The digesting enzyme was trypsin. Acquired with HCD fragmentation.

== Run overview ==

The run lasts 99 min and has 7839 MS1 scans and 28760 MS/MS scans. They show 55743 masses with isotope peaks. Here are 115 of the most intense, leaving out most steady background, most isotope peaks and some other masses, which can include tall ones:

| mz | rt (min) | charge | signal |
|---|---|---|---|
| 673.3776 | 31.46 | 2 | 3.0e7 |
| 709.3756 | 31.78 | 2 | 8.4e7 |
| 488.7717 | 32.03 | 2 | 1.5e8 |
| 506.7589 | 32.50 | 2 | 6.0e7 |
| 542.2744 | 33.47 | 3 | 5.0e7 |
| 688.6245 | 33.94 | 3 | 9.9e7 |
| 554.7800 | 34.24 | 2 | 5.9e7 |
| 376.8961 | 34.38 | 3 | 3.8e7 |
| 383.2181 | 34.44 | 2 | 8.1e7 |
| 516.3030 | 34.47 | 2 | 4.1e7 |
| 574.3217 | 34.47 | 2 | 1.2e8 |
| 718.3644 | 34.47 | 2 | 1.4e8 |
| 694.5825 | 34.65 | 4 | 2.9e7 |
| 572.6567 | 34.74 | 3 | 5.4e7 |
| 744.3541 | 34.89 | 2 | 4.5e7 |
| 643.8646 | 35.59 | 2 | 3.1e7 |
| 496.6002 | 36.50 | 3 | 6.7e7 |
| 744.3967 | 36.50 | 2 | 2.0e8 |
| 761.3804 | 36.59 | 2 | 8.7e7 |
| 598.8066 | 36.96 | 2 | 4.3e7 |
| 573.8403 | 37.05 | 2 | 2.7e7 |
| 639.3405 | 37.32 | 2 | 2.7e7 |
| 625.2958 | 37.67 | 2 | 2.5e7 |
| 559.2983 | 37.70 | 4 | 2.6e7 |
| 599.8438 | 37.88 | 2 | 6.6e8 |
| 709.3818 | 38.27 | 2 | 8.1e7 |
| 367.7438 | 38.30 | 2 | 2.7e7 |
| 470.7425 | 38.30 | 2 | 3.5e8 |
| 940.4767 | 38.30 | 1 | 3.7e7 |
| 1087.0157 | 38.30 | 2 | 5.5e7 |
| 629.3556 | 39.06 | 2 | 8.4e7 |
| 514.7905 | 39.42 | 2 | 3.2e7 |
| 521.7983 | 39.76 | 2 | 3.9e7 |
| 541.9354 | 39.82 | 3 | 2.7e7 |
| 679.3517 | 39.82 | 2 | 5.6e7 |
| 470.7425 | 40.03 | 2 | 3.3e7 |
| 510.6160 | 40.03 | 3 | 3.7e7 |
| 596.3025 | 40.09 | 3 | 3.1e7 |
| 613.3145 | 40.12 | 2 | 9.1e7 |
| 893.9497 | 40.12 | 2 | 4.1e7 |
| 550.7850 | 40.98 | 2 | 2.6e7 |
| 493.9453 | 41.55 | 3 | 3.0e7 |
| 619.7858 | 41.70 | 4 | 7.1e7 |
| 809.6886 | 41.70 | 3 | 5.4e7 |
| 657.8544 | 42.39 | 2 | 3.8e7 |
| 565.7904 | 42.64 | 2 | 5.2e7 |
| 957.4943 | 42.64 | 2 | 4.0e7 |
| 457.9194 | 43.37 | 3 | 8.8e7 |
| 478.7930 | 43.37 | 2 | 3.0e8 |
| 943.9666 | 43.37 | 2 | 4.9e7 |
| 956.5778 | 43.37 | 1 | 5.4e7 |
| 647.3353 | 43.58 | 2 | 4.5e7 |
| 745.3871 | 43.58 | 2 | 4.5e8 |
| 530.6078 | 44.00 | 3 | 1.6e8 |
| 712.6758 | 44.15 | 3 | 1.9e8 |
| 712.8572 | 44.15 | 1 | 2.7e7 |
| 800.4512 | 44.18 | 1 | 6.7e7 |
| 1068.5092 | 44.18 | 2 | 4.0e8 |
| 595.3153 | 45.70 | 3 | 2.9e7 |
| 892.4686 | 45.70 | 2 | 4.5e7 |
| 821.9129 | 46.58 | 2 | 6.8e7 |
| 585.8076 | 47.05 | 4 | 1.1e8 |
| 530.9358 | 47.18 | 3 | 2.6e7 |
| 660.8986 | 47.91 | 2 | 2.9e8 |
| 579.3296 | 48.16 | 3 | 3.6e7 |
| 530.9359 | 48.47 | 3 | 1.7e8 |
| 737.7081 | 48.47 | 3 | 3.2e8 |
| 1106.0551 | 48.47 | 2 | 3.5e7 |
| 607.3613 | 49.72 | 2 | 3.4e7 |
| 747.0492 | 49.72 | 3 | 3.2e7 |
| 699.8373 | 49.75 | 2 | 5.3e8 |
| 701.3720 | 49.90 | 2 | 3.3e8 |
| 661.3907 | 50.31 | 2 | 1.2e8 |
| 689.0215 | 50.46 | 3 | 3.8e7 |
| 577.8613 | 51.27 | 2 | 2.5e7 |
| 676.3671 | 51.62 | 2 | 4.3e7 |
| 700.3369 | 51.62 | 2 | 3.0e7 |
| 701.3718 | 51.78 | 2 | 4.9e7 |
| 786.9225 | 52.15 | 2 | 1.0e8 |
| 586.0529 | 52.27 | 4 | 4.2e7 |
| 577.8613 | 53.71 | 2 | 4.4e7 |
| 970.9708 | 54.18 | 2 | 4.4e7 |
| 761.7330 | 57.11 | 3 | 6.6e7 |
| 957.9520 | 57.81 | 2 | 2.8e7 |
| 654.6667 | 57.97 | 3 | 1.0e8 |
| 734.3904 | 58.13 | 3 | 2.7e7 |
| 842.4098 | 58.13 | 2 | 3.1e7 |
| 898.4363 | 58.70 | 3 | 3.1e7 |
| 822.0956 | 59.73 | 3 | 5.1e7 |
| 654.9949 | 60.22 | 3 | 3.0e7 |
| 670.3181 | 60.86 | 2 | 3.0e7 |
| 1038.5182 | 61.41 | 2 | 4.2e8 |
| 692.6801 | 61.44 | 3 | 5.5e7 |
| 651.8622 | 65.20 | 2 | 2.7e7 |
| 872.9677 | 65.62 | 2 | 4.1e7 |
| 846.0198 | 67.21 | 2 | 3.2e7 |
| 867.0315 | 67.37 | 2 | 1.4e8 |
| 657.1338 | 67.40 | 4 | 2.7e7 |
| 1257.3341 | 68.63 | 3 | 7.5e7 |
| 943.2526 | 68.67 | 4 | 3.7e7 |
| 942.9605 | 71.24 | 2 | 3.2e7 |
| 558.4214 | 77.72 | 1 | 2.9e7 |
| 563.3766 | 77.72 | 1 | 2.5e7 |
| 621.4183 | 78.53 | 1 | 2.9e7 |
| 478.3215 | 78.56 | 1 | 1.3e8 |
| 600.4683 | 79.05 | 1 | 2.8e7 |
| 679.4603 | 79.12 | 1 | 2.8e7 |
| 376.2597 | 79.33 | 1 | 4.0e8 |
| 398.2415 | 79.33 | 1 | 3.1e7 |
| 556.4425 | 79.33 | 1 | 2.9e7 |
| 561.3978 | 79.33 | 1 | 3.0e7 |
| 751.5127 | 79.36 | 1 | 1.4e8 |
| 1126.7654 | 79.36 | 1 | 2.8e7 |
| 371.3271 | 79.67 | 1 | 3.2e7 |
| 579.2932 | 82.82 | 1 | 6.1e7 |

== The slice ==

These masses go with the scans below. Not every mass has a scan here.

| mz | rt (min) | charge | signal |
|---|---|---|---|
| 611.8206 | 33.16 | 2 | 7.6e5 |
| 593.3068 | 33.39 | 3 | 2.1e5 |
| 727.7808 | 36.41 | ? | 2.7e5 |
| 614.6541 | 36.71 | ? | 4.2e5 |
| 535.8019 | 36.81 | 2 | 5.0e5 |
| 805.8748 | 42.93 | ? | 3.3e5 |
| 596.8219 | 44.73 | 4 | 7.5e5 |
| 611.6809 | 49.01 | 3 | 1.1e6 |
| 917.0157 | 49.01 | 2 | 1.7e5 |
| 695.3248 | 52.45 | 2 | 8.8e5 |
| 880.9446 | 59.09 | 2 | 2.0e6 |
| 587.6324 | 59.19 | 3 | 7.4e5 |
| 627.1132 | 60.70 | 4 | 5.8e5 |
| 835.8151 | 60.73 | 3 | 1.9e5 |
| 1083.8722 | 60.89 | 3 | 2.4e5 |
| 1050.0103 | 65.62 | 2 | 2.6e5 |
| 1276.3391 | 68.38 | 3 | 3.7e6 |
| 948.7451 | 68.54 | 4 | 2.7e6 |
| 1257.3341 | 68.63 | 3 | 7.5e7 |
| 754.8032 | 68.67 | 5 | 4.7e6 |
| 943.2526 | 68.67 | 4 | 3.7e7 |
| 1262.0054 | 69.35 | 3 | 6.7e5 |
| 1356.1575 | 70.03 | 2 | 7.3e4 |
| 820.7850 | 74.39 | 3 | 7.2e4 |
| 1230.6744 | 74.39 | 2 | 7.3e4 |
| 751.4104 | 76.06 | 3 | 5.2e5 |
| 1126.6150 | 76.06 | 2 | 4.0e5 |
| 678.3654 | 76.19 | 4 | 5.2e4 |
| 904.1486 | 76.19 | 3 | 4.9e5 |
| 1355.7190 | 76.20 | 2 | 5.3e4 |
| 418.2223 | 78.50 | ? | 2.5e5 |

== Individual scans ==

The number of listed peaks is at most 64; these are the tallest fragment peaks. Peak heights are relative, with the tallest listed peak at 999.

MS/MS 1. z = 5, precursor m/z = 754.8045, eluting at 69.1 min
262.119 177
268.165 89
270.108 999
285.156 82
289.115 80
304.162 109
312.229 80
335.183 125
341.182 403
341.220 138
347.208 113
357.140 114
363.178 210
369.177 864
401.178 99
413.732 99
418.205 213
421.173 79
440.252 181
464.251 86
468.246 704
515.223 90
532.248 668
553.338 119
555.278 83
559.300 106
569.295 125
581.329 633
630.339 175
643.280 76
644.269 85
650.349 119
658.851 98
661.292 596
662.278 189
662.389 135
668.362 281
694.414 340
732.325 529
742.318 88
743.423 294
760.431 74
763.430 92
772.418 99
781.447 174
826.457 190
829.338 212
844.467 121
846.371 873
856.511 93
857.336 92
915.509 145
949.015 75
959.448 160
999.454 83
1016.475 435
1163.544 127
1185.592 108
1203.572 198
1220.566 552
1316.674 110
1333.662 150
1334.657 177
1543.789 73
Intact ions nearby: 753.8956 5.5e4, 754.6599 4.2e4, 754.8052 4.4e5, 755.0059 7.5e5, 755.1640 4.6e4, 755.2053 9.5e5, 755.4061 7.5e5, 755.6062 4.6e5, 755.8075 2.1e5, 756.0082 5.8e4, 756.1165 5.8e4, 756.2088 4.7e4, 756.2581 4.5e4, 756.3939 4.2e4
Candidate sequences:
#1 LSPGDVVIIPAGHPVAITASSNLNLLGFGINAENNER, good, 90%
Assignments:
- 262.12: internal GFG
- 268.17: internal PVA
- 270.11: internal PGD
- 285.16: internal GIN
- 289.12: internal SSN
- 304.16: y2
- 312.23: internal VVI
- 341.22: internal LNL
- 357.14: internal SPGD
- 363.18: internal PAGH
- 369.18: internal PGDV
- 401.18: y3-NH3
- 418.21: y3
- 468.25: internal PGDVV
- 515.22: y4-NH3
- 532.25: y4
- 553.34: internal PVAITA
- 559.30: internal PAGHPV
- 569.30: b6
- 581.33: internal PGDVVI
- 643.28: y5-H2O
- 644.27: y5-NH3
- 650.35: b7-H2O
- 661.29: y5
- 668.36: b7
- 732.33: y6
- 763.43: b8-H2O
- 781.45: b8
- 829.34: y7-NH3
- 846.37: y7
- 959.45: y8
- 999.45: y9-NH3
- 1016.48: y9
- 1163.54: y10
- 1220.57: y11
- 1333.66: y12
- 1334.66: y12 iso1

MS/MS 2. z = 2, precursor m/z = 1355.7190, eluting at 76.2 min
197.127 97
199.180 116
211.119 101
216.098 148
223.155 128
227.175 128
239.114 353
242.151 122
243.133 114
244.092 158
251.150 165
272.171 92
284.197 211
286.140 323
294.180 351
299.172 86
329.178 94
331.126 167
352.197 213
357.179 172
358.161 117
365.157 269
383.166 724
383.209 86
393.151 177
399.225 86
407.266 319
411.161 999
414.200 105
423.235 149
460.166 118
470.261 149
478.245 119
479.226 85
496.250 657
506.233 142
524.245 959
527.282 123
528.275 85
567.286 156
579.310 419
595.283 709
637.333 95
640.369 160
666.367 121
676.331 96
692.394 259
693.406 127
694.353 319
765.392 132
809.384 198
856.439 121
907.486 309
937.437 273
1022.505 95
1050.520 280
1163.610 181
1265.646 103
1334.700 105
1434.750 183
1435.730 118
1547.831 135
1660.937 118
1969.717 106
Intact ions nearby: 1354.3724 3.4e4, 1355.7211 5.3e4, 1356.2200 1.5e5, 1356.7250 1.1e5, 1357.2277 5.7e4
Candidate sequences:
#1 GDTHLAVDQLILGILEDSQIGDLFK, firm, 99%
Assignments:
- 199.18: internal LI-CO
- 211.12: internal TH-CO
- 216.10: internal SQ
- 223.16: internal HL-CO
- 227.18: internal LI
- 239.11: internal TH
- 242.15: internal QL
- 243.13: internal LE
- 244.09: internal DQ
- 251.15: internal HL
- 284.20: internal LAV
- 286.14: internal AVD
- 294.18: y2
- 299.17: internal QIG
- 331.13: internal DSQ
- 352.20: internal THL
- 357.18: internal DQL
- 358.16: internal LED
- 383.17: a4
- 393.15: b4-H2O
- 399.23: internal LAVD
- 407.27: y3
- 411.16: b4
- 414.20: internal AVDQ
- 423.24: internal THLA
- 460.17: internal EDSQ
- 470.26: internal DQLI
- 496.25: a5
- 506.23: b5-H2O
- 524.25: b5
- 567.29: a6
- 579.31: y5
- 595.28: b6
- 676.33: b7-H2O
- 692.39: y6
- 694.35: b7
- 809.38: b8
- 907.49: y8
- 937.44: b9
- 1022.51: y9
- 1050.52: b10
- 1163.61: b11
- 1434.75: y13
- 1547.83: y14
- 1660.94: y15

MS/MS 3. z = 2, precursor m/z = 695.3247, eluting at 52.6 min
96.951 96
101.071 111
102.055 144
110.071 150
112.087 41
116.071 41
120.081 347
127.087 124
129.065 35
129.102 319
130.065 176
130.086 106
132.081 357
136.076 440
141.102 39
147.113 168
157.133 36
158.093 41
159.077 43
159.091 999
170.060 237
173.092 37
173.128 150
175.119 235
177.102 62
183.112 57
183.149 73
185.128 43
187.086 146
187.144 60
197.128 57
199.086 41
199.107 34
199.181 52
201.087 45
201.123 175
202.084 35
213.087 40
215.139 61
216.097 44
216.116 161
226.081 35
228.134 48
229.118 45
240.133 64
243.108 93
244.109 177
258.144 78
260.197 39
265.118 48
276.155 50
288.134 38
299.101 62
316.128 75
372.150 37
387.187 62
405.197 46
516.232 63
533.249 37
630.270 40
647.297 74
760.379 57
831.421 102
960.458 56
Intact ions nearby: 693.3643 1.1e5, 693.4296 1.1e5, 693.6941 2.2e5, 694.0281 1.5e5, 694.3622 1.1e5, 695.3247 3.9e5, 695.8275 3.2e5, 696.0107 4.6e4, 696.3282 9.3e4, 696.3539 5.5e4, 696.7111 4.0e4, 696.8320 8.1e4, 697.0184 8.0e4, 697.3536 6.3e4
Candidate sequences:
#1 GWWEALNQEEK, firm, 98%
Assignments:
- 101.07: imm Q
- 102.06: imm E
- 129.10: y1-H2O
- 130.09: y1-NH3
- 147.11: y1
- 159.09: imm W
- 216.12: a2
- 244.11: b2
- 258.14: y2-H2O
- 276.16: y2
- 372.15: internal NQE
- 387.19: y3-H2O
- 405.20: y3
- 516.23: y4-NH3
- 533.25: y4
- 630.27: b5
- 647.30: y5
- 760.38: y6
- 831.42: y7
- 960.46: y8

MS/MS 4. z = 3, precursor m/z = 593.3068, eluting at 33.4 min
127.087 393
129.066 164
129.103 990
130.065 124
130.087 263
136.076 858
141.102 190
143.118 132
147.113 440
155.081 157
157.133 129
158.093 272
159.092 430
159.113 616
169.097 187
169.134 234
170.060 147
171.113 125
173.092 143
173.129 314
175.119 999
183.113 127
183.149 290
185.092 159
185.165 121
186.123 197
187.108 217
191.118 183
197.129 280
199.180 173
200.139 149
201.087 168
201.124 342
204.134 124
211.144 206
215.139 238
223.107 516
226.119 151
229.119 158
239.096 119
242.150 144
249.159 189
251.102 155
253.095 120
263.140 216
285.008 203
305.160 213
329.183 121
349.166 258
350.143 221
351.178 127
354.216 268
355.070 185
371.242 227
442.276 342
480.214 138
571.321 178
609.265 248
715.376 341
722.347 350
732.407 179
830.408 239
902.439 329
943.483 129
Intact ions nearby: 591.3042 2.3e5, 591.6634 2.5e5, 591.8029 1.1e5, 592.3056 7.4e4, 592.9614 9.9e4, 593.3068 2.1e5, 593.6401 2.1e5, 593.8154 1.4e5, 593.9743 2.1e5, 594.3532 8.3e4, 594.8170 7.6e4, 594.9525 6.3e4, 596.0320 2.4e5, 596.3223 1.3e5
Candidate sequences:
#1 VNHEELILDGSEAPVR, firm, 99%
Assignments:
- 158.09: y1-NH3
- 175.12: y1
- 186.12: y3^2
- 351.18: b3
- 354.22: y3-NH3
- 371.24: y3
- 442.28: y4
- 480.21: b4
- 571.32: y5
- 609.27: b5
- 715.38: y7
- 722.35: b6
- 830.41: y8
- 943.48: y9

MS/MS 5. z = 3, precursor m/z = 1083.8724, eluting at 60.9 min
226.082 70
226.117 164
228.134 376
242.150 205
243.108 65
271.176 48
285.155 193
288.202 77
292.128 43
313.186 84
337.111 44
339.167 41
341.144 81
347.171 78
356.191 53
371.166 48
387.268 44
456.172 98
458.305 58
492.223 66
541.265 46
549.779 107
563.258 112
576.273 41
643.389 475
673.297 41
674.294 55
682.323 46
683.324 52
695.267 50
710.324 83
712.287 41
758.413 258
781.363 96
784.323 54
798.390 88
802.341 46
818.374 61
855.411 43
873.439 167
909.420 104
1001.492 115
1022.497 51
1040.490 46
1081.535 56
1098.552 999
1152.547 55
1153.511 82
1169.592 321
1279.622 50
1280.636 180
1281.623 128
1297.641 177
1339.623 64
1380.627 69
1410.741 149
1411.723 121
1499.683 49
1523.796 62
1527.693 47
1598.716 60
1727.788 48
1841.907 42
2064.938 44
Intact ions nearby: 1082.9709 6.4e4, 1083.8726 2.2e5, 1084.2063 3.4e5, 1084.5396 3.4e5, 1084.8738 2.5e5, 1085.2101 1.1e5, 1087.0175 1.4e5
Candidate sequences:
#1 NLGYQNQPEHQAFAQLLQAPQDDANAVIR, firm, 99%
Assignments:
- 226.12: internal QP
- 228.13: b2
- 242.15: internal QL
- 243.11: internal QN
- 271.18: y2-NH3
- 285.16: b3
- 288.20: y2
- 292.13: internal YQ
- 313.19: internal AQL
- 341.14: internal PQD
- 347.17: internal QAF
- 356.19: internal ANAV
- 371.17: internal QNQ
- 387.27: y3
- 456.17: internal PQDD
- 458.31: y4
- 541.27: y10-NH3^2
- 549.78: y10^2
- 563.26: internal PEHQA
- 576.27: b5
- 643.39: y6
- 673.30: b6-NH3
- 710.32: internal PEHQAF
- 758.41: y7
- 818.37: b7
- 873.44: y8
- 1001.49: y9
- 1081.54: y10-NH3
- 1098.55: y10
- 1152.55: y11-NH3
- 1169.59: y11
- 1279.62: y12-H2O
- 1280.64: y23^2
- 1297.64: y12
- 1339.62: b24^2
- 1380.63: b12
- 1410.74: y13
- 1523.80: y14
- 1527.69: b13
- 1598.72: b14

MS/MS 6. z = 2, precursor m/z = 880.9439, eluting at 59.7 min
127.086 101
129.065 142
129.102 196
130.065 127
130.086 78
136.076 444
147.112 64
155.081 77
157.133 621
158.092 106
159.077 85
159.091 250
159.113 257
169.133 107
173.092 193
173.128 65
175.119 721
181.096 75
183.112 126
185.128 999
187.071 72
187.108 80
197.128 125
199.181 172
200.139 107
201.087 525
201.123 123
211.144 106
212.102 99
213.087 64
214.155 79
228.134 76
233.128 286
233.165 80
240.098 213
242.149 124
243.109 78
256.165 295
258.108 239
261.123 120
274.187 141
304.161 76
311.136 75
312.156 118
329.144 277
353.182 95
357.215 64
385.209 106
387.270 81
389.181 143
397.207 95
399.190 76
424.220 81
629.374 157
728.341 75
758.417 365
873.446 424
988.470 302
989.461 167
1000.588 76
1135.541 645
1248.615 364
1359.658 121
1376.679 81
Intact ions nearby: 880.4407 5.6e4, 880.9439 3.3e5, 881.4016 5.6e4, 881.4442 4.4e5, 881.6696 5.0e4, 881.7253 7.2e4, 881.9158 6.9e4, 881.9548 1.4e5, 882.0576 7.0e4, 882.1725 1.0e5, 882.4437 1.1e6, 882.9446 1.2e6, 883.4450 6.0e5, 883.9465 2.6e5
Candidate sequences:
#1 ALAEQLFDDENQLVR, firm, 99%
Assignments:
- 157.13: a2
- 158.09: y1-NH3
- 173.09: internal AE-CO
- 175.12: y1
- 185.13: b2
- 201.09: internal AE
- 214.16: internal QL-CO
- 240.10: internal EQ-H2O
- 242.15: internal QL
- 243.11: internal NQ
- 256.17: b3
- 258.11: internal EQ
- 274.19: y2
- 311.14: internal AEQ-H2O
- 329.14: internal AEQ
- 357.22: a4
- 385.21: b4
- 387.27: y3
- 629.37: y5
- 758.42: y6
- 873.45: y7
- 988.47: y8
- 1135.54: y9
- 1248.62: y10
- 1359.66: y11-NH3
- 1376.68: y11

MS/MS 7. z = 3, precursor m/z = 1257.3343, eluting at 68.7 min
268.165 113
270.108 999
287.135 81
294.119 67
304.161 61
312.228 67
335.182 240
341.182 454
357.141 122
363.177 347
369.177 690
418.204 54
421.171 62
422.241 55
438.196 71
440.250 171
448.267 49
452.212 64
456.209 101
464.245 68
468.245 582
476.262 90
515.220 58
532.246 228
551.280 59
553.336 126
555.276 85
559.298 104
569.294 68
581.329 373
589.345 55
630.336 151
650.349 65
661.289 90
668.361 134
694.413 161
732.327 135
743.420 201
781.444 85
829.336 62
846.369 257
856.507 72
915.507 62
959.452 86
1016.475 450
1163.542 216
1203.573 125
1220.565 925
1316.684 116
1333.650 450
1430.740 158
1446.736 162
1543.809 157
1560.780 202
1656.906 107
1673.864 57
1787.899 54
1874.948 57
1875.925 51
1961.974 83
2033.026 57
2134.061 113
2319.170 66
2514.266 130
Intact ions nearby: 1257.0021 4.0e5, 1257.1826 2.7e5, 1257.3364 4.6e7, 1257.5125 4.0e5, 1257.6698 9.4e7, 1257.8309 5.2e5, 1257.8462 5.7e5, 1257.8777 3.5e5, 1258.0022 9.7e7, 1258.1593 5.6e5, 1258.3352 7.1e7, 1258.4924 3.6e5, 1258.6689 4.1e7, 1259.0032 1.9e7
Same neutral mass as scan 1, at another charge and at about the same time. Shared peaks include scan 1's y5, y6, y7, y8, y9, y10, y11 and y12.
Candidate sequences:
#1 LSPGDVVIIPAGHPVAITASSNLNLLGFGINAENNER, firm, 99%
Assignments:
- 268.17: internal PVA
- 270.11: internal PGD
- 287.14: y2-NH3
- 304.16: y2
- 312.23: internal VVI
- 357.14: internal SPGD
- 363.18: internal PAGH
- 369.18: internal PGDV
- 418.20: y3
- 452.21: b5-H2O
- 468.25: internal PGDVV
- 515.22: y4-NH3
- 532.25: y4
- 551.28: b6-H2O
- 553.34: internal PVAITA
- 559.30: internal PAGHPV
- 569.29: b6
- 581.33: internal PGDVVI
- 650.35: b7-H2O
- 661.29: y5
- 668.36: b7
- 732.33: y6
- 781.44: b8
- 829.34: y7-NH3
- 846.37: y7
- 959.45: y8
- 1016.48: y9
- 1163.54: y10
- 1220.57: y11
- 1333.65: y12
- 1446.74: y13
- 1560.78: y14
- 1673.86: y15
- 1787.90: y16
- 1874.95: y17
- 1961.97: y18
- 2033.03: y19
- 2134.06: y20
- 2514.27: y24

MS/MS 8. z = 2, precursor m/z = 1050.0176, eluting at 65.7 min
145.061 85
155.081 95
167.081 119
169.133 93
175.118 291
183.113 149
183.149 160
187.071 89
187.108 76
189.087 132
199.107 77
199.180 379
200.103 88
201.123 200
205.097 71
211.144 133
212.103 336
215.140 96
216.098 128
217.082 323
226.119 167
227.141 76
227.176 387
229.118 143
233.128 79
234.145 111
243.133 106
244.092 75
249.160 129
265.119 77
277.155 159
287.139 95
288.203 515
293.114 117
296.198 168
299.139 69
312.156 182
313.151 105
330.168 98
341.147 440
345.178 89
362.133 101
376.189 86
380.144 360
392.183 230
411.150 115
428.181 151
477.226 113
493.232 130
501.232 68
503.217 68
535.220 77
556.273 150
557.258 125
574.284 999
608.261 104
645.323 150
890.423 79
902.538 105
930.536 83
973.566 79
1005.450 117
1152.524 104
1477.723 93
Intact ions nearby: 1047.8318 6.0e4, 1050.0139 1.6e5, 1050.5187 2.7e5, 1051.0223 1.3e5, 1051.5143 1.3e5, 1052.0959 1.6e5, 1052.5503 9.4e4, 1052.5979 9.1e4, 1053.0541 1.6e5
Candidate sequences:
#1 ILSEYLDLFDASSAPNESK, good, 90%
Assignments:
- 199.18: a2
- 227.18: b2
- 234.15: y2
- 296.20: b3-H2O
- 312.16: internal LSE-H2O
- 330.17: internal LSE
- 341.15: internal PNE
- 345.18: y3-H2O
- 362.13: internal SEY-H2O
- 376.19: internal DLF
- 380.14: internal SEY
- 392.18: internal YLD
- 428.18: internal PNES
- 493.23: internal LSEY
- 556.27: y5-H2O
- 557.26: y5-NH3
- 574.28: y5
- 645.32: y6
- 890.42: y9
- 1005.45: y10
- 1152.52: y11

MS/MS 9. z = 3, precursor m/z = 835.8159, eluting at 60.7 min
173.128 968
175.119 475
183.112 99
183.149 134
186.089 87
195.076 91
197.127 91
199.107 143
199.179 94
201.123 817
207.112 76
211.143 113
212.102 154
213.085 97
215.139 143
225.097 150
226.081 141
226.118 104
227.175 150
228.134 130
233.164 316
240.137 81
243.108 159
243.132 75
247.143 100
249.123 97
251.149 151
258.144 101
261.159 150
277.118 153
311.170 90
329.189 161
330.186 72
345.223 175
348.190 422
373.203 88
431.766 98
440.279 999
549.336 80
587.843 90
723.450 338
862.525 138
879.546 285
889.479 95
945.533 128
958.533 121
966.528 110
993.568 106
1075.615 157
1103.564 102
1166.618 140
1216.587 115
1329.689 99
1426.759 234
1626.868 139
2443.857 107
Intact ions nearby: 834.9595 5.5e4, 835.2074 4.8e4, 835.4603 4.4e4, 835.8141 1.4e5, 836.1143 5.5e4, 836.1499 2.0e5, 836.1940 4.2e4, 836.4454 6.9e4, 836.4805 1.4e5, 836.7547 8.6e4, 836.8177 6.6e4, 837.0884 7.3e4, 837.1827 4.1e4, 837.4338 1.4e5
Candidate sequences:
#1 TVFIIGATNRPDIIDPALLRPGR, good, 90%
Assignments:
- 173.13: a2
- 175.12: y1
- 183.11: b2-H2O
- 199.18: internal II-CO
- 201.12: b2
- 213.09: internal PD
- 227.18: internal II
- 233.16: internal FI-CO
- 247.14: internal VF
- 261.16: internal FI
- 329.19: y3
- 330.19: b3-H2O
- 348.19: b3
- 431.77: y8-NH3^2
- 440.28: y8^2
- 862.53: y8-NH3
- 879.55: y8
- 889.48: b17-NH3^2
- 945.53: b18-H2O^2
- 966.53: y18^2
- 1626.87: b15

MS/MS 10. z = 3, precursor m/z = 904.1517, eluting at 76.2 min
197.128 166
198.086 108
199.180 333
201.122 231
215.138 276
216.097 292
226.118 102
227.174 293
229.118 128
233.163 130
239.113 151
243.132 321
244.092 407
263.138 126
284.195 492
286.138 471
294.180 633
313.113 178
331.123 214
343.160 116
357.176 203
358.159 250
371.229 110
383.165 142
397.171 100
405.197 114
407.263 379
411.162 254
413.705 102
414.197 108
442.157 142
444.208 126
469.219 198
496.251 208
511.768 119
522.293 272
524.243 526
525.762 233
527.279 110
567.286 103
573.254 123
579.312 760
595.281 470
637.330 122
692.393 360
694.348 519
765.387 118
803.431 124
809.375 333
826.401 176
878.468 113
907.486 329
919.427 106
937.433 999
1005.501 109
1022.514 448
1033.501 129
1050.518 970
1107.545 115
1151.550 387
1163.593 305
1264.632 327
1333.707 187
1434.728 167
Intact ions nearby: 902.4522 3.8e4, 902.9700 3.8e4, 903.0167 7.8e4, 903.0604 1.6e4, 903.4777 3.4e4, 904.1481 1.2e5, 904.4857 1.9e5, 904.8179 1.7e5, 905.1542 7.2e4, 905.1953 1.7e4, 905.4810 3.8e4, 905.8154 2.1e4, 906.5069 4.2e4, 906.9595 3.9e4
The same neutral mass as scan 2, in a different charge state and at about the same time. Recurring here: scan 2's b11, y2, y3, y5, y6, y8, y9 and y13.
Candidate sequences:
#1 GDTHLAVDQLILGILEDSQIGDLFK, firm, 99%
Assignments:
- 198.09: internal SQ-H2O
- 199.18: internal LI-CO
- 201.12: internal DL-CO
- 215.14: internal LE-CO
- 216.10: internal SQ
- 227.17: internal LI
- 229.12: internal DL
- 239.11: internal TH
- 243.13: internal LE
- 244.09: internal DQ
- 284.20: internal LAV
- 286.14: internal AVD
- 294.18: y2
- 313.11: internal DSQ-H2O
- 331.12: internal DSQ
- 343.16: internal VDQ
- 357.18: internal DQL
- 358.16: internal LED
- 383.17: a4
- 405.20: b8^2
- 407.26: y3
- 411.16: b4
- 414.20: internal AVDQ
- 444.21: internal DSQI
- 469.22: b9^2
- 496.25: a5
- 522.29: y4
- 524.24: b5
- 525.76: b10^2
- 567.29: a6
- 579.31: y5
- 595.28: b6
- 692.39: y6
- 694.35: b7
- 803.43: y7-NH3
- 809.38: b8
- 907.49: y8
- 919.43: b9-H2O
- 937.43: b9
- 1022.51: y9
- 1033.50: b10-NH3
- 1050.52: b10
- 1151.55: y10
- 1163.59: b11
- 1264.63: y11
- 1333.71: b13
- 1434.73: y13

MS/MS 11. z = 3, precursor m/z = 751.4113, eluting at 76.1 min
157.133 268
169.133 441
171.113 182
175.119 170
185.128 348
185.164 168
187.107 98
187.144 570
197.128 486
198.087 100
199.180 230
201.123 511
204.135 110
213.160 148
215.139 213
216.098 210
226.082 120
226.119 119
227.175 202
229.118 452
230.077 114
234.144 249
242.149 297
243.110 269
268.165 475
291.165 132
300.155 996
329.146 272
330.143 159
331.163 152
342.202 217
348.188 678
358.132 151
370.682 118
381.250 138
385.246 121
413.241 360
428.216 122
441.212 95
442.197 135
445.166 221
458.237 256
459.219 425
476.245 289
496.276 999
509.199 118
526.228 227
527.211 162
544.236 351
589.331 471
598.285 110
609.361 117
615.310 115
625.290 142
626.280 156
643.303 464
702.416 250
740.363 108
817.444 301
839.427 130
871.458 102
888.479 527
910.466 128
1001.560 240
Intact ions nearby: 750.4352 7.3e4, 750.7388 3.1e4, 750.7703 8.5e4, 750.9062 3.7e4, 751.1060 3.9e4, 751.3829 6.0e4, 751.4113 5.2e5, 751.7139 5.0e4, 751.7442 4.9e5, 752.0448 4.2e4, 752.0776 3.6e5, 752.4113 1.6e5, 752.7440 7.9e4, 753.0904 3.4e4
Candidate sequences:
#1 VSQNDVPVALDILADILQNSK, firm, 99%
Assignments:
- 187.11: b2
- 234.14: y2
- 268.17: internal PVA
- 300.16: internal ALD
- 329.15: internal NDV
- 330.14: internal SQN
- 331.16: y3-NH3
- 342.20: internal LDI
- 348.19: y3
- 381.25: internal PVAL
- 413.24: internal ALDI
- 445.17: internal SQND
- 458.24: y4-H2O
- 459.22: y4-NH3
- 476.25: y4
- 496.28: internal PVALD
- 526.23: b5-H2O
- 527.21: b5-NH3
- 544.24: b5
- 589.33: y5
- 609.36: internal PVALDI
- 615.31: a6
- 625.29: b6-H2O
- 626.28: b6-NH3
- 643.30: b6
- 702.42: y6
- 740.36: b7
- 817.44: y7
- 839.43: b8
- 871.46: y8-NH3
- 888.48: y8
- 910.47: b9
- 1001.56: y9

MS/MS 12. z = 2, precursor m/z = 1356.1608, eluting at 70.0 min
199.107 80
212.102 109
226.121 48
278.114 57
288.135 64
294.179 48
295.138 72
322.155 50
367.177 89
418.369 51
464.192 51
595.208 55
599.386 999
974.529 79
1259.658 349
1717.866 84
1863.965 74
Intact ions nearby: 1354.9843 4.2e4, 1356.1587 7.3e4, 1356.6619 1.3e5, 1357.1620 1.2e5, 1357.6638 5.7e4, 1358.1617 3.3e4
Candidate sequences:
#1 WYNPTWFSEQIPSTPYDPTILR, tentative, 60%
Assignments:
- 199.11: internal PT
- 212.10: internal NP
- 278.11: internal YN
- 288.14: internal TW
- 322.16: a2
- 464.19: b3
- 599.39: y5
- 974.53: y8
- 1259.66: y11

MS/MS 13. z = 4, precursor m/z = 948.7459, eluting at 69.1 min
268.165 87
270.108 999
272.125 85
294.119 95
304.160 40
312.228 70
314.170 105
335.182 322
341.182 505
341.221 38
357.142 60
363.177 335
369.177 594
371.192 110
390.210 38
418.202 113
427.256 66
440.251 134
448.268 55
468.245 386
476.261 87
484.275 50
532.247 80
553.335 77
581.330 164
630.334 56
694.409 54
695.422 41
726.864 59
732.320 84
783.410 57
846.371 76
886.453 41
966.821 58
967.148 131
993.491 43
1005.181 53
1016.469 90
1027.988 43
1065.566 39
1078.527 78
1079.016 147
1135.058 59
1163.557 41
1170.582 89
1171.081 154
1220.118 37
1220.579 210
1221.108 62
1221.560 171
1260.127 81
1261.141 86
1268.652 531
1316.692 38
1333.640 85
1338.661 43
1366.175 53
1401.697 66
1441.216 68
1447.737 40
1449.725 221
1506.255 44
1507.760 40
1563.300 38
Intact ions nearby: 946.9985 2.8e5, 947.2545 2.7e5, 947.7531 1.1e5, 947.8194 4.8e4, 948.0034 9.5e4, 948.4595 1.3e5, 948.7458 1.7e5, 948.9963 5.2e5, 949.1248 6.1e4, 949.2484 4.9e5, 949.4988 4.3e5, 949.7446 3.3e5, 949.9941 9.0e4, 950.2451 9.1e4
Candidate sequences: no reliable match

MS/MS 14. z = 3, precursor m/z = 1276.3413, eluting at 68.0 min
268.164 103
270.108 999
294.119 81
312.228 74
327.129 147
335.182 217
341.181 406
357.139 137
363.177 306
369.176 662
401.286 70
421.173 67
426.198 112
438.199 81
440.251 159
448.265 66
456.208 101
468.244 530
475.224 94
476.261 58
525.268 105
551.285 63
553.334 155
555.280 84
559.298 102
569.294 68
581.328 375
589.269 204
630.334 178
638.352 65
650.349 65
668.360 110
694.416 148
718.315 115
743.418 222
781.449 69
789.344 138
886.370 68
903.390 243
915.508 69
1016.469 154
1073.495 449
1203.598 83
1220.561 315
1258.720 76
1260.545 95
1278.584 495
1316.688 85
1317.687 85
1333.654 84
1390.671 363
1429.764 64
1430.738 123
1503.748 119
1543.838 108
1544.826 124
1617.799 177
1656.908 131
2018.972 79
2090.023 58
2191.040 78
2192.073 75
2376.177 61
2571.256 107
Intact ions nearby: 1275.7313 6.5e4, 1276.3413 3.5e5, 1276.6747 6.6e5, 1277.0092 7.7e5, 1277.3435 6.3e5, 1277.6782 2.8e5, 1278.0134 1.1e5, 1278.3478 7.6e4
Candidate sequences:
#1 LSPGDVVIIPAGHPVAITASSNLNLLGFGINAENNE[+57.0215]R, speculative, 35%
Assignments:
- 268.16: internal PVA
- 270.11: internal PGD
- 312.23: internal VVI
- 357.14: internal SPGD
- 363.18: internal PAGH
- 369.18: internal PGDV
- 468.24: internal PGDVV
- 475.22: y3
- 551.29: b6-H2O
- 553.33: internal PVAITA
- 559.30: internal PAGHPV
- 569.29: b6
- 581.33: internal PGDVVI
- 589.27: y4
- 650.35: b7-H2O
- 668.36: b7
- 718.32: y5
- 781.45: b8
- 789.34: y6
- 886.37: y7-NH3
- 903.39: y7
- 1016.47: y8
- 1073.50: y9
- 1220.56: y10
- 1260.55: y11-NH3
- 1390.67: y12
- 1503.75: y13
- 1617.80: y14
- 2018.97: y18
- 2090.02: y19
- 2191.04: y20

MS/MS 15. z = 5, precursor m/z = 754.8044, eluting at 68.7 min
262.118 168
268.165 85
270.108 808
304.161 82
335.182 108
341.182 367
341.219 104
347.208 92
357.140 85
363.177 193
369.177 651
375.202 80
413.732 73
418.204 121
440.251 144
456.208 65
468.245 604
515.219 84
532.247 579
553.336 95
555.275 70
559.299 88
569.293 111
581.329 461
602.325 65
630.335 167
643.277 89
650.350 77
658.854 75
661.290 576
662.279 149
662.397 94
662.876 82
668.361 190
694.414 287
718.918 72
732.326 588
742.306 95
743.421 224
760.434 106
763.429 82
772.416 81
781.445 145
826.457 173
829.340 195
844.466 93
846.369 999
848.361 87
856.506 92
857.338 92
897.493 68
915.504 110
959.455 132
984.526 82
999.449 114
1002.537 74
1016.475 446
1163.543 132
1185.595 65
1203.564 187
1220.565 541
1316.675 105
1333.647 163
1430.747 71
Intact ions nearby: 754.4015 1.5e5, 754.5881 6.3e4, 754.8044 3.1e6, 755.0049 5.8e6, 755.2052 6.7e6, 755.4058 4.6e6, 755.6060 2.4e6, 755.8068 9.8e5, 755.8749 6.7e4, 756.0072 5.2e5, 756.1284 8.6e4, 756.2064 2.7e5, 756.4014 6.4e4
Same precursor as scan 1 and at about the same time. Recurring here: that scan's y5, y6, y7, y8, y9, y10, y11 and y12.
Candidate sequences:
#1 LSPGDVVIIPAGHPVAITASSNLNLLGFGINAENNER, good, 90%
Assignments:
- 262.12: internal GFG
- 268.17: internal PVA
- 270.11: internal PGD
- 304.16: y2
- 341.22: internal LNL
- 357.14: internal SPGD
- 363.18: internal PAGH
- 369.18: internal PGDV
- 375.20: internal LGFG
- 418.20: y3
- 468.25: internal PGDVV
- 515.22: y4-NH3
- 532.25: y4
- 553.34: internal PVAITA
- 559.30: internal PAGHPV
- 569.29: b6
- 581.33: internal PGDVVI
- 643.28: y5-H2O
- 650.35: b7-H2O
- 661.29: y5
- 668.36: b7
- 732.33: y6
- 763.43: b8-H2O
- 781.45: b8
- 829.34: y7-NH3
- 846.37: y7
- 959.46: y8
- 999.45: y9-NH3
- 1016.48: y9
- 1163.54: y10
- 1220.57: y11
- 1333.65: y12

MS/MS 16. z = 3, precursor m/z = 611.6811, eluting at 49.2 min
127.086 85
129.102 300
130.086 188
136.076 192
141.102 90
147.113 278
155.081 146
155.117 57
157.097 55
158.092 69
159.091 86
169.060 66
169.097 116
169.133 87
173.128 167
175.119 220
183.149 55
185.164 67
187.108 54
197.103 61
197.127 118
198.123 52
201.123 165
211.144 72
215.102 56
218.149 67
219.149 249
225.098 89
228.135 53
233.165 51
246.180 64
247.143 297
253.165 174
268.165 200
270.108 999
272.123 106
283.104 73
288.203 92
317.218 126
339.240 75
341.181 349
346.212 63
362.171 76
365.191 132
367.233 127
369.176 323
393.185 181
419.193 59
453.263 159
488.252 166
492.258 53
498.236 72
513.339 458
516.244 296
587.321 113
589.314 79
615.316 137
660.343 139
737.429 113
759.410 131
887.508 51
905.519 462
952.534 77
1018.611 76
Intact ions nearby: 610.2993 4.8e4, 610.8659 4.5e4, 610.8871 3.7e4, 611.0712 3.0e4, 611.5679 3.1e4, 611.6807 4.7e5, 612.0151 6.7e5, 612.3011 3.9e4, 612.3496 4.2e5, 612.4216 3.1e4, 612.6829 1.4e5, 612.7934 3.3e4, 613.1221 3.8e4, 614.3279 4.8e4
Candidate sequences:
#1 LSPGDVFVIPASHPVAVK, good, 90%
Assignments:
- 129.10: y1-H2O
- 130.09: y1-NH3
- 147.11: y1
- 173.13: a2
- 201.12: b2
- 246.18: y2
- 268.17: internal PVA
- 270.11: internal PGD
- 272.12: internal GDV
- 317.22: y3
- 346.21: internal VFV
- 362.17: internal DVF
- 367.23: internal PVAV
- 369.18: internal PGDV
- 393.19: internal PASH
- 419.19: internal GDVF
- 453.26: y9^2
- 513.34: y5
- 516.24: internal PGDVF
- 615.32: internal PGDVFV
- 737.43: y7
- 887.51: y9-H2O
- 905.52: y9
- 1018.61: y10

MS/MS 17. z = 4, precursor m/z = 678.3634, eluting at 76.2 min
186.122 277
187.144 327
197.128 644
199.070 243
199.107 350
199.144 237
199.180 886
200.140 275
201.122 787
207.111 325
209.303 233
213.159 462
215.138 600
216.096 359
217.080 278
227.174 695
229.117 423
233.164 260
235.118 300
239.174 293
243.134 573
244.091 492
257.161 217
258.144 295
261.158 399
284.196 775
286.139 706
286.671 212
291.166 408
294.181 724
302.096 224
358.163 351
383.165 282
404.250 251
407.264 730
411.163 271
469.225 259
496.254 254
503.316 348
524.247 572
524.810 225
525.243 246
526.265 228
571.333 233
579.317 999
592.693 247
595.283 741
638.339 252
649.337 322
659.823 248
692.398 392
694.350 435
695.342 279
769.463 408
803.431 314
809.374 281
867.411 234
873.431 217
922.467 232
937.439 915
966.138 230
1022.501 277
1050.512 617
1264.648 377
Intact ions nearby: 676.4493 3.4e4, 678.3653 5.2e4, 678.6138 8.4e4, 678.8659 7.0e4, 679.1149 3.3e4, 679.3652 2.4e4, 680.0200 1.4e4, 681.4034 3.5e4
Same neutral mass as scan 2, at another charge and at about the same time. Recurring here: scan 2's b8, b9, b10, y2, y3, y5, y6 and y9.
Candidate sequences:
#1 GDTHLAVDQLILGILEDSQIGDLFK, firm, 99%
Assignments:
- 284.20: internal LAV
- 286.14: internal AVD
- 294.18: y2
- 358.16: internal LED
- 383.17: a4
- 407.26: y3
- 411.16: b4
- 469.23: b9^2
- 496.25: a5
- 524.25: b5
- 579.32: y5
- 595.28: b6
- 692.40: y6
- 694.35: b7
- 803.43: y7-NH3
- 809.37: b8
- 937.44: b9
- 1022.50: y9
- 1050.51: b10
- 1264.65: y11

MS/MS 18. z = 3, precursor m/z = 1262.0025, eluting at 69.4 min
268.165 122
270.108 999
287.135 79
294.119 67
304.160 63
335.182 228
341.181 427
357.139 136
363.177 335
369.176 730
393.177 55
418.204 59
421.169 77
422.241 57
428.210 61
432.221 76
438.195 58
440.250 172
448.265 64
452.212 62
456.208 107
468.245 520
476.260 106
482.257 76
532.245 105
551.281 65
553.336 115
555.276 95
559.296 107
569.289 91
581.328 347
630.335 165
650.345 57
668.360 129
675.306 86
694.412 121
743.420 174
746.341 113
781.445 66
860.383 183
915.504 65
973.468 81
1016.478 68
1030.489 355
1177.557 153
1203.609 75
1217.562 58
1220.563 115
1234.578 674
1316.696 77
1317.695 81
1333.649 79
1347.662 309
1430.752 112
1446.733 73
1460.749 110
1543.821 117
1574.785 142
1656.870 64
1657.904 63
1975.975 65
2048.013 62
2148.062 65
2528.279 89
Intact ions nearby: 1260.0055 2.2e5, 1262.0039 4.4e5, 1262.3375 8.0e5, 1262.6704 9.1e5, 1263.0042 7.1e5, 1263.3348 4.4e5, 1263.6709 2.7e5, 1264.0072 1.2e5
Against scan 1, this peptide measures about 14.00 Da heavier. Recurring here: that scan's b6, b7, b8, y2, y3 and y4. Moved by the same mass: scan 1's y5 to 675.31, y6 to 746.34, y7 to 860.38, y8 to 973.47, y9 to 1030.49.
Candidate sequences:
#1 LSPGDVVIIPAGHPVAITASSNLNLLGFGINAE[+14.0157]NNER, good, 90%
Assignments:
- 268.17: internal PVA
- 270.11: internal PGD
- 287.14: y2-NH3
- 304.16: y2
- 357.14: internal SPGD
- 363.18: internal PAGH
- 369.18: internal PGDV
- 418.20: y3
- 432.22: internal FGIN
- 452.21: b5-H2O
- 468.25: internal PGDVV
- 532.25: y4
- 551.28: b6-H2O
- 553.34: internal PVAITA
- 559.30: internal PAGHPV
- 569.29: b6
- 581.33: internal PGDVVI
- 650.35: b7-H2O
- 668.36: b7
- 675.31: y5
- 746.34: y6
- 781.45: b8
- 860.38: y7
- 973.47: y8
- 1030.49: y9
- 1177.56: y10
- 1217.56: y11-NH3
- 1234.58: y11
- 1347.66: y12
- 1460.75: y13
- 1574.79: y14
- 1657.90: y32^2
- 1975.98: y18
- 2148.06: y20

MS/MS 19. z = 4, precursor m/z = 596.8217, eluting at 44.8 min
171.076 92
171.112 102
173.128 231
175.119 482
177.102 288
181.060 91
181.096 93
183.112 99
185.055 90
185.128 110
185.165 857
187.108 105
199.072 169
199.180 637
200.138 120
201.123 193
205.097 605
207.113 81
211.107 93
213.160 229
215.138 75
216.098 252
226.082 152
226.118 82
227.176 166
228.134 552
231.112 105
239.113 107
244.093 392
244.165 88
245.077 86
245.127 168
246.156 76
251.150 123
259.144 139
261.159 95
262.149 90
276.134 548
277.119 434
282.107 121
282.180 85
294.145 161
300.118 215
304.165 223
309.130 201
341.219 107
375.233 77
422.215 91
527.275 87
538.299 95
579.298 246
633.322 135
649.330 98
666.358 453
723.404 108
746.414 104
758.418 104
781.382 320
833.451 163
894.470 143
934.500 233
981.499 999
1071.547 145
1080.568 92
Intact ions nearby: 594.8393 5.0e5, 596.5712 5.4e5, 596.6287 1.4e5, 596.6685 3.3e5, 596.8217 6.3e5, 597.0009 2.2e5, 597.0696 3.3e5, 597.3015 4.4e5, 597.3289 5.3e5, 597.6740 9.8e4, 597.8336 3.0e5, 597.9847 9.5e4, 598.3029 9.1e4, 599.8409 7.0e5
Candidate sequences:
#1 LINEPSDVALFLHTSGTTSRPK isolated at M+1, good, 90%
Assignments:
- 199.18: a2
- 227.18: b2
- 244.17: y2
- 341.22: b3
- 527.28: y10-H2O^2
- 666.36: y12^2
- 746.41: y7
- 758.42: y14^2
- 833.45: y8
- 934.50: y9
- 1071.55: y10

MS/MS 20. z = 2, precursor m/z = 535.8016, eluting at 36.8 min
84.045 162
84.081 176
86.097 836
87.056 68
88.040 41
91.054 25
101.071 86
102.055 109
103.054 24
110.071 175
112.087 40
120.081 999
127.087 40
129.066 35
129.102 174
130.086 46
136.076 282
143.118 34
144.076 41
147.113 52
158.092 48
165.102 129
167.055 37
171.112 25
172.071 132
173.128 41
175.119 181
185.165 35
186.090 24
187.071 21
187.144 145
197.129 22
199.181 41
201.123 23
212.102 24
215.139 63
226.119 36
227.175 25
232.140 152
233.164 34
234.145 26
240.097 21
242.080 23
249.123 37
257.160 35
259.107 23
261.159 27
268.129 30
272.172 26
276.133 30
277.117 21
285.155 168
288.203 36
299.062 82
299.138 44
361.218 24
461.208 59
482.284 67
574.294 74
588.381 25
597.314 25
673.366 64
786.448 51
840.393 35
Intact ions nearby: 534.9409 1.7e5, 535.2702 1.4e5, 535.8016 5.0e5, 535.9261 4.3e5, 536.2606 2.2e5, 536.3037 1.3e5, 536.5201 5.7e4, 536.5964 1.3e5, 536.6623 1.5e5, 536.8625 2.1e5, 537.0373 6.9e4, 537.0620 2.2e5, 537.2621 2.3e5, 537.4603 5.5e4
Candidate sequences:
#1 NGLLVLGGDGR, firm, 99%
Assignments:
- 86.10: imm L/I
- 87.06: a1
- 88.04: imm D
- 112.09: imm R-NH3
- 144.08: a2
- 158.09: y1-NH3
- 172.07: b2
- 175.12: y1
- 232.14: y2
- 257.16: a3
- 268.13: b3-NH3
- 285.16: b3
- 461.21: y5
- 574.29: y6
- 673.37: y7
- 786.45: y8

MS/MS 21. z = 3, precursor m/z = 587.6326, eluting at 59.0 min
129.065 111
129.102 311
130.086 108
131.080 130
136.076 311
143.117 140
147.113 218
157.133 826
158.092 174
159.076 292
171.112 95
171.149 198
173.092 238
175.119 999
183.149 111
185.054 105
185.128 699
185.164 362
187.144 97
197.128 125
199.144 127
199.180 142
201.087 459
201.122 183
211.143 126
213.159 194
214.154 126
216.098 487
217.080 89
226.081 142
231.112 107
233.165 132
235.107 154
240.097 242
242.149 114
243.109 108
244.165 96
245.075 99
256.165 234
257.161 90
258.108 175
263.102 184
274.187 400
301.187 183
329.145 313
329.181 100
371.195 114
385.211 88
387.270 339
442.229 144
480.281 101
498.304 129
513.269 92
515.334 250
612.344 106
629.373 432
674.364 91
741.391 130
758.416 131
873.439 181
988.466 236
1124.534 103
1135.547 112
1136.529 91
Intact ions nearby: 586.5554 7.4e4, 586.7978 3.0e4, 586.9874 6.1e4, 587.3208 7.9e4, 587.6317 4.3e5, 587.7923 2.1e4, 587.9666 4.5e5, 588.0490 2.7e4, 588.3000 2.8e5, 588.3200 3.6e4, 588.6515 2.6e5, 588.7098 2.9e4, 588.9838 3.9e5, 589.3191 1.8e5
Same neutral mass as scan 6, in a different charge state. Recurring here: that scan's y1, y2, y3, y5, y6, y7, y8 and y9.
Candidate sequences:
#1 ALAEQLFDDENQLVR, firm, 99%
Assignments:
- 157.13: a2
- 158.09: y1-NH3
- 173.09: internal AE-CO
- 175.12: y1
- 185.13: b2
- 185.16: internal LV-CO
- 201.09: internal AE
- 213.16: internal LV
- 214.15: internal QL-CO
- 217.08: internal DE-CO
- 235.11: internal FD-CO
- 240.10: internal EQ-H2O
- 242.15: internal QL
- 243.11: internal NQ
- 245.08: internal DE
- 256.17: b3
- 257.16: y2-NH3
- 258.11: internal EQ
- 263.10: internal FD
- 274.19: y2
- 329.15: internal AEQ
- 371.20: y6-NH3^2
- 385.21: b4
- 387.27: y3
- 442.23: internal LAEQ
- 498.30: y4-NH3
- 513.27: b5
- 515.33: y4
- 612.34: y5-NH3
- 629.37: y5
- 741.39: y6-NH3
- 758.42: y6
- 873.44: y7
- 988.47: y8
- 1135.55: y9

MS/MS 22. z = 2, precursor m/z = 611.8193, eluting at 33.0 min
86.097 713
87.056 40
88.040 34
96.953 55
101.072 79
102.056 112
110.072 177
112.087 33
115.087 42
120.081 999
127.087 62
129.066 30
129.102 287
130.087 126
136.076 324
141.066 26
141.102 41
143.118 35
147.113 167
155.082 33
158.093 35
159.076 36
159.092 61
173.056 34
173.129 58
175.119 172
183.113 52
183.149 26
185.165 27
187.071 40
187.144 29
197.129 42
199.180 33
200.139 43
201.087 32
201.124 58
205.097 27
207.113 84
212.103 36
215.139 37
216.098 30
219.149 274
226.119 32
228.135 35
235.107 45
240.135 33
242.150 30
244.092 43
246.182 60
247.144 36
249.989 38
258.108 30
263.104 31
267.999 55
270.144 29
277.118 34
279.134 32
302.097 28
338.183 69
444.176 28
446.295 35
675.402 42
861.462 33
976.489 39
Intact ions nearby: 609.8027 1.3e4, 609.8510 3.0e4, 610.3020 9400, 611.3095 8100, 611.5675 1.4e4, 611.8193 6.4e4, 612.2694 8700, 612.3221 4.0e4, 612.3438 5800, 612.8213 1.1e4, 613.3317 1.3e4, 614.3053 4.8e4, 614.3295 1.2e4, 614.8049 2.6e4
Candidate sequences:
#1 VFDGEAASSLVK, firm, 99%
Assignments:
- 86.10: imm L/I
- 88.04: imm D
- 102.06: imm E
- 120.08: imm F
- 129.10: y1-H2O
- 130.09: y1-NH3
- 141.07: internal AS-H2O
- 147.11: y1
- 159.08: internal AS
- 173.06: internal DG
- 173.13: internal SL-CO
- 183.11: internal SL-H2O
- 187.07: internal GE
- 201.09: internal EA
- 201.12: internal SL
- 219.15: a2
- 235.11: internal FD-CO
- 246.18: y2
- 247.14: b2
- 258.11: internal GEA
- 263.10: internal FD
- 302.10: internal DGE
- 446.30: y4
- 675.40: y7
- 861.46: y9
- 976.49: y10

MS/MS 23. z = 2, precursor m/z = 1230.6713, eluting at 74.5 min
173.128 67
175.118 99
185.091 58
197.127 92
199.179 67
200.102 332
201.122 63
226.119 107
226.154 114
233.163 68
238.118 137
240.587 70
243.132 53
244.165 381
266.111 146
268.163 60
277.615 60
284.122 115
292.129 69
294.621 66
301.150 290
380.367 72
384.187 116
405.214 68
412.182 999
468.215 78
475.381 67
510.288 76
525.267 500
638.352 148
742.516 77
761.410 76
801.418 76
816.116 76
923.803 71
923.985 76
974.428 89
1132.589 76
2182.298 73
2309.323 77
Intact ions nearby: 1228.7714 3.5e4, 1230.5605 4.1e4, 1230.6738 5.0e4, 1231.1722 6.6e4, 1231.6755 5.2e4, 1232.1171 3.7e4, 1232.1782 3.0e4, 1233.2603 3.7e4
Candidate sequences:
#1 [-17.0265]-QTAQLIYQTALLESGFLLKDPK, good, 90%
Assignments:
- 185.09: a2
- 200.10: internal AQ
- 226.15: y2-H2O
- 243.13: internal LE
- 244.17: y2
- 266.11: b3-H2O
- 284.12: b3
- 292.13: internal YQ
- 301.15: internal TAQ
- 384.19: a4
- 405.21: internal IYQ
- 412.18: b4
- 525.27: b5
- 638.35: b6
- 801.42: b7

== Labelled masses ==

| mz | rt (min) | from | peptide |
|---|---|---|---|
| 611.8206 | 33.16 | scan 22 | VFDGEAASSLVK |
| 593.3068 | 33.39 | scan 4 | VNHEELILDGSEAPVR |
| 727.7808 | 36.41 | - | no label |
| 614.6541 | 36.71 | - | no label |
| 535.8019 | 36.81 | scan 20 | NGLLVLGGDGR |
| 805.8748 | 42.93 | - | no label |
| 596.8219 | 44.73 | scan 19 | LINEPSDVALFLHTSGTTSRPK isolated at M+1 |
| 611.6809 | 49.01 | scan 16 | LSPGDVFVIPASHPVAVK |
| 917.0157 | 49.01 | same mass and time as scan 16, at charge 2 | LSPGDVFVIPASHPVAVK |
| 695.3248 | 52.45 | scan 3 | GWWEALNQEEK |
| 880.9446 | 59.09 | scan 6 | ALAEQLFDDENQLVR |
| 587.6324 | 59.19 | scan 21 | ALAEQLFDDENQLVR |
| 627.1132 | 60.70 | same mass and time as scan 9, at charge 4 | TVFIIGATNRPDIIDPALLRPGR |
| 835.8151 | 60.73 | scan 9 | TVFIIGATNRPDIIDPALLRPGR |
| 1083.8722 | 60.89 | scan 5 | NLGYQNQPEHQAFAQLLQAPQDDANAVIR |
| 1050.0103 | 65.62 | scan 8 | ILSEYLDLFDASSAPNESK |
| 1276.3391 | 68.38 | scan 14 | LSPGDVVIIPAGHPVAITASSNLNLLGFGINAENNE[+57.0215]R (only a guess) |
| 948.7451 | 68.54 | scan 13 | no label |
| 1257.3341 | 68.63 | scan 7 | LSPGDVVIIPAGHPVAITASSNLNLLGFGINAENNER |
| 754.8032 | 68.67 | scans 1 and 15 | LSPGDVVIIPAGHPVAITASSNLNLLGFGINAENNER |
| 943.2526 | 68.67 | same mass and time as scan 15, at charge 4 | LSPGDVVIIPAGHPVAITASSNLNLLGFGINAENNER |
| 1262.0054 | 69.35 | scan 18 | LSPGDVVIIPAGHPVAITASSNLNLLGFGINAE[+14.0157]NNER |
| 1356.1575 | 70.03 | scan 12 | WYNPTWFSEQIPSTPYDPTILR (uncertain) |
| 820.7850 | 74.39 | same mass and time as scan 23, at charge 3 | [-17.0265]-QTAQLIYQTALLESGFLLKDPK |
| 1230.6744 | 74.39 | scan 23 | [-17.0265]-QTAQLIYQTALLESGFLLKDPK |
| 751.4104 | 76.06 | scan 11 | VSQNDVPVALDILADILQNSK |
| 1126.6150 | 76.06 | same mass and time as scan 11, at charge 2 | VSQNDVPVALDILADILQNSK |
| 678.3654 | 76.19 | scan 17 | GDTHLAVDQLILGILEDSQIGDLFK |
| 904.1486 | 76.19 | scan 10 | GDTHLAVDQLILGILEDSQIGDLFK |
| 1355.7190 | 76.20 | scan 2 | GDTHLAVDQLILGILEDSQIGDLFK |
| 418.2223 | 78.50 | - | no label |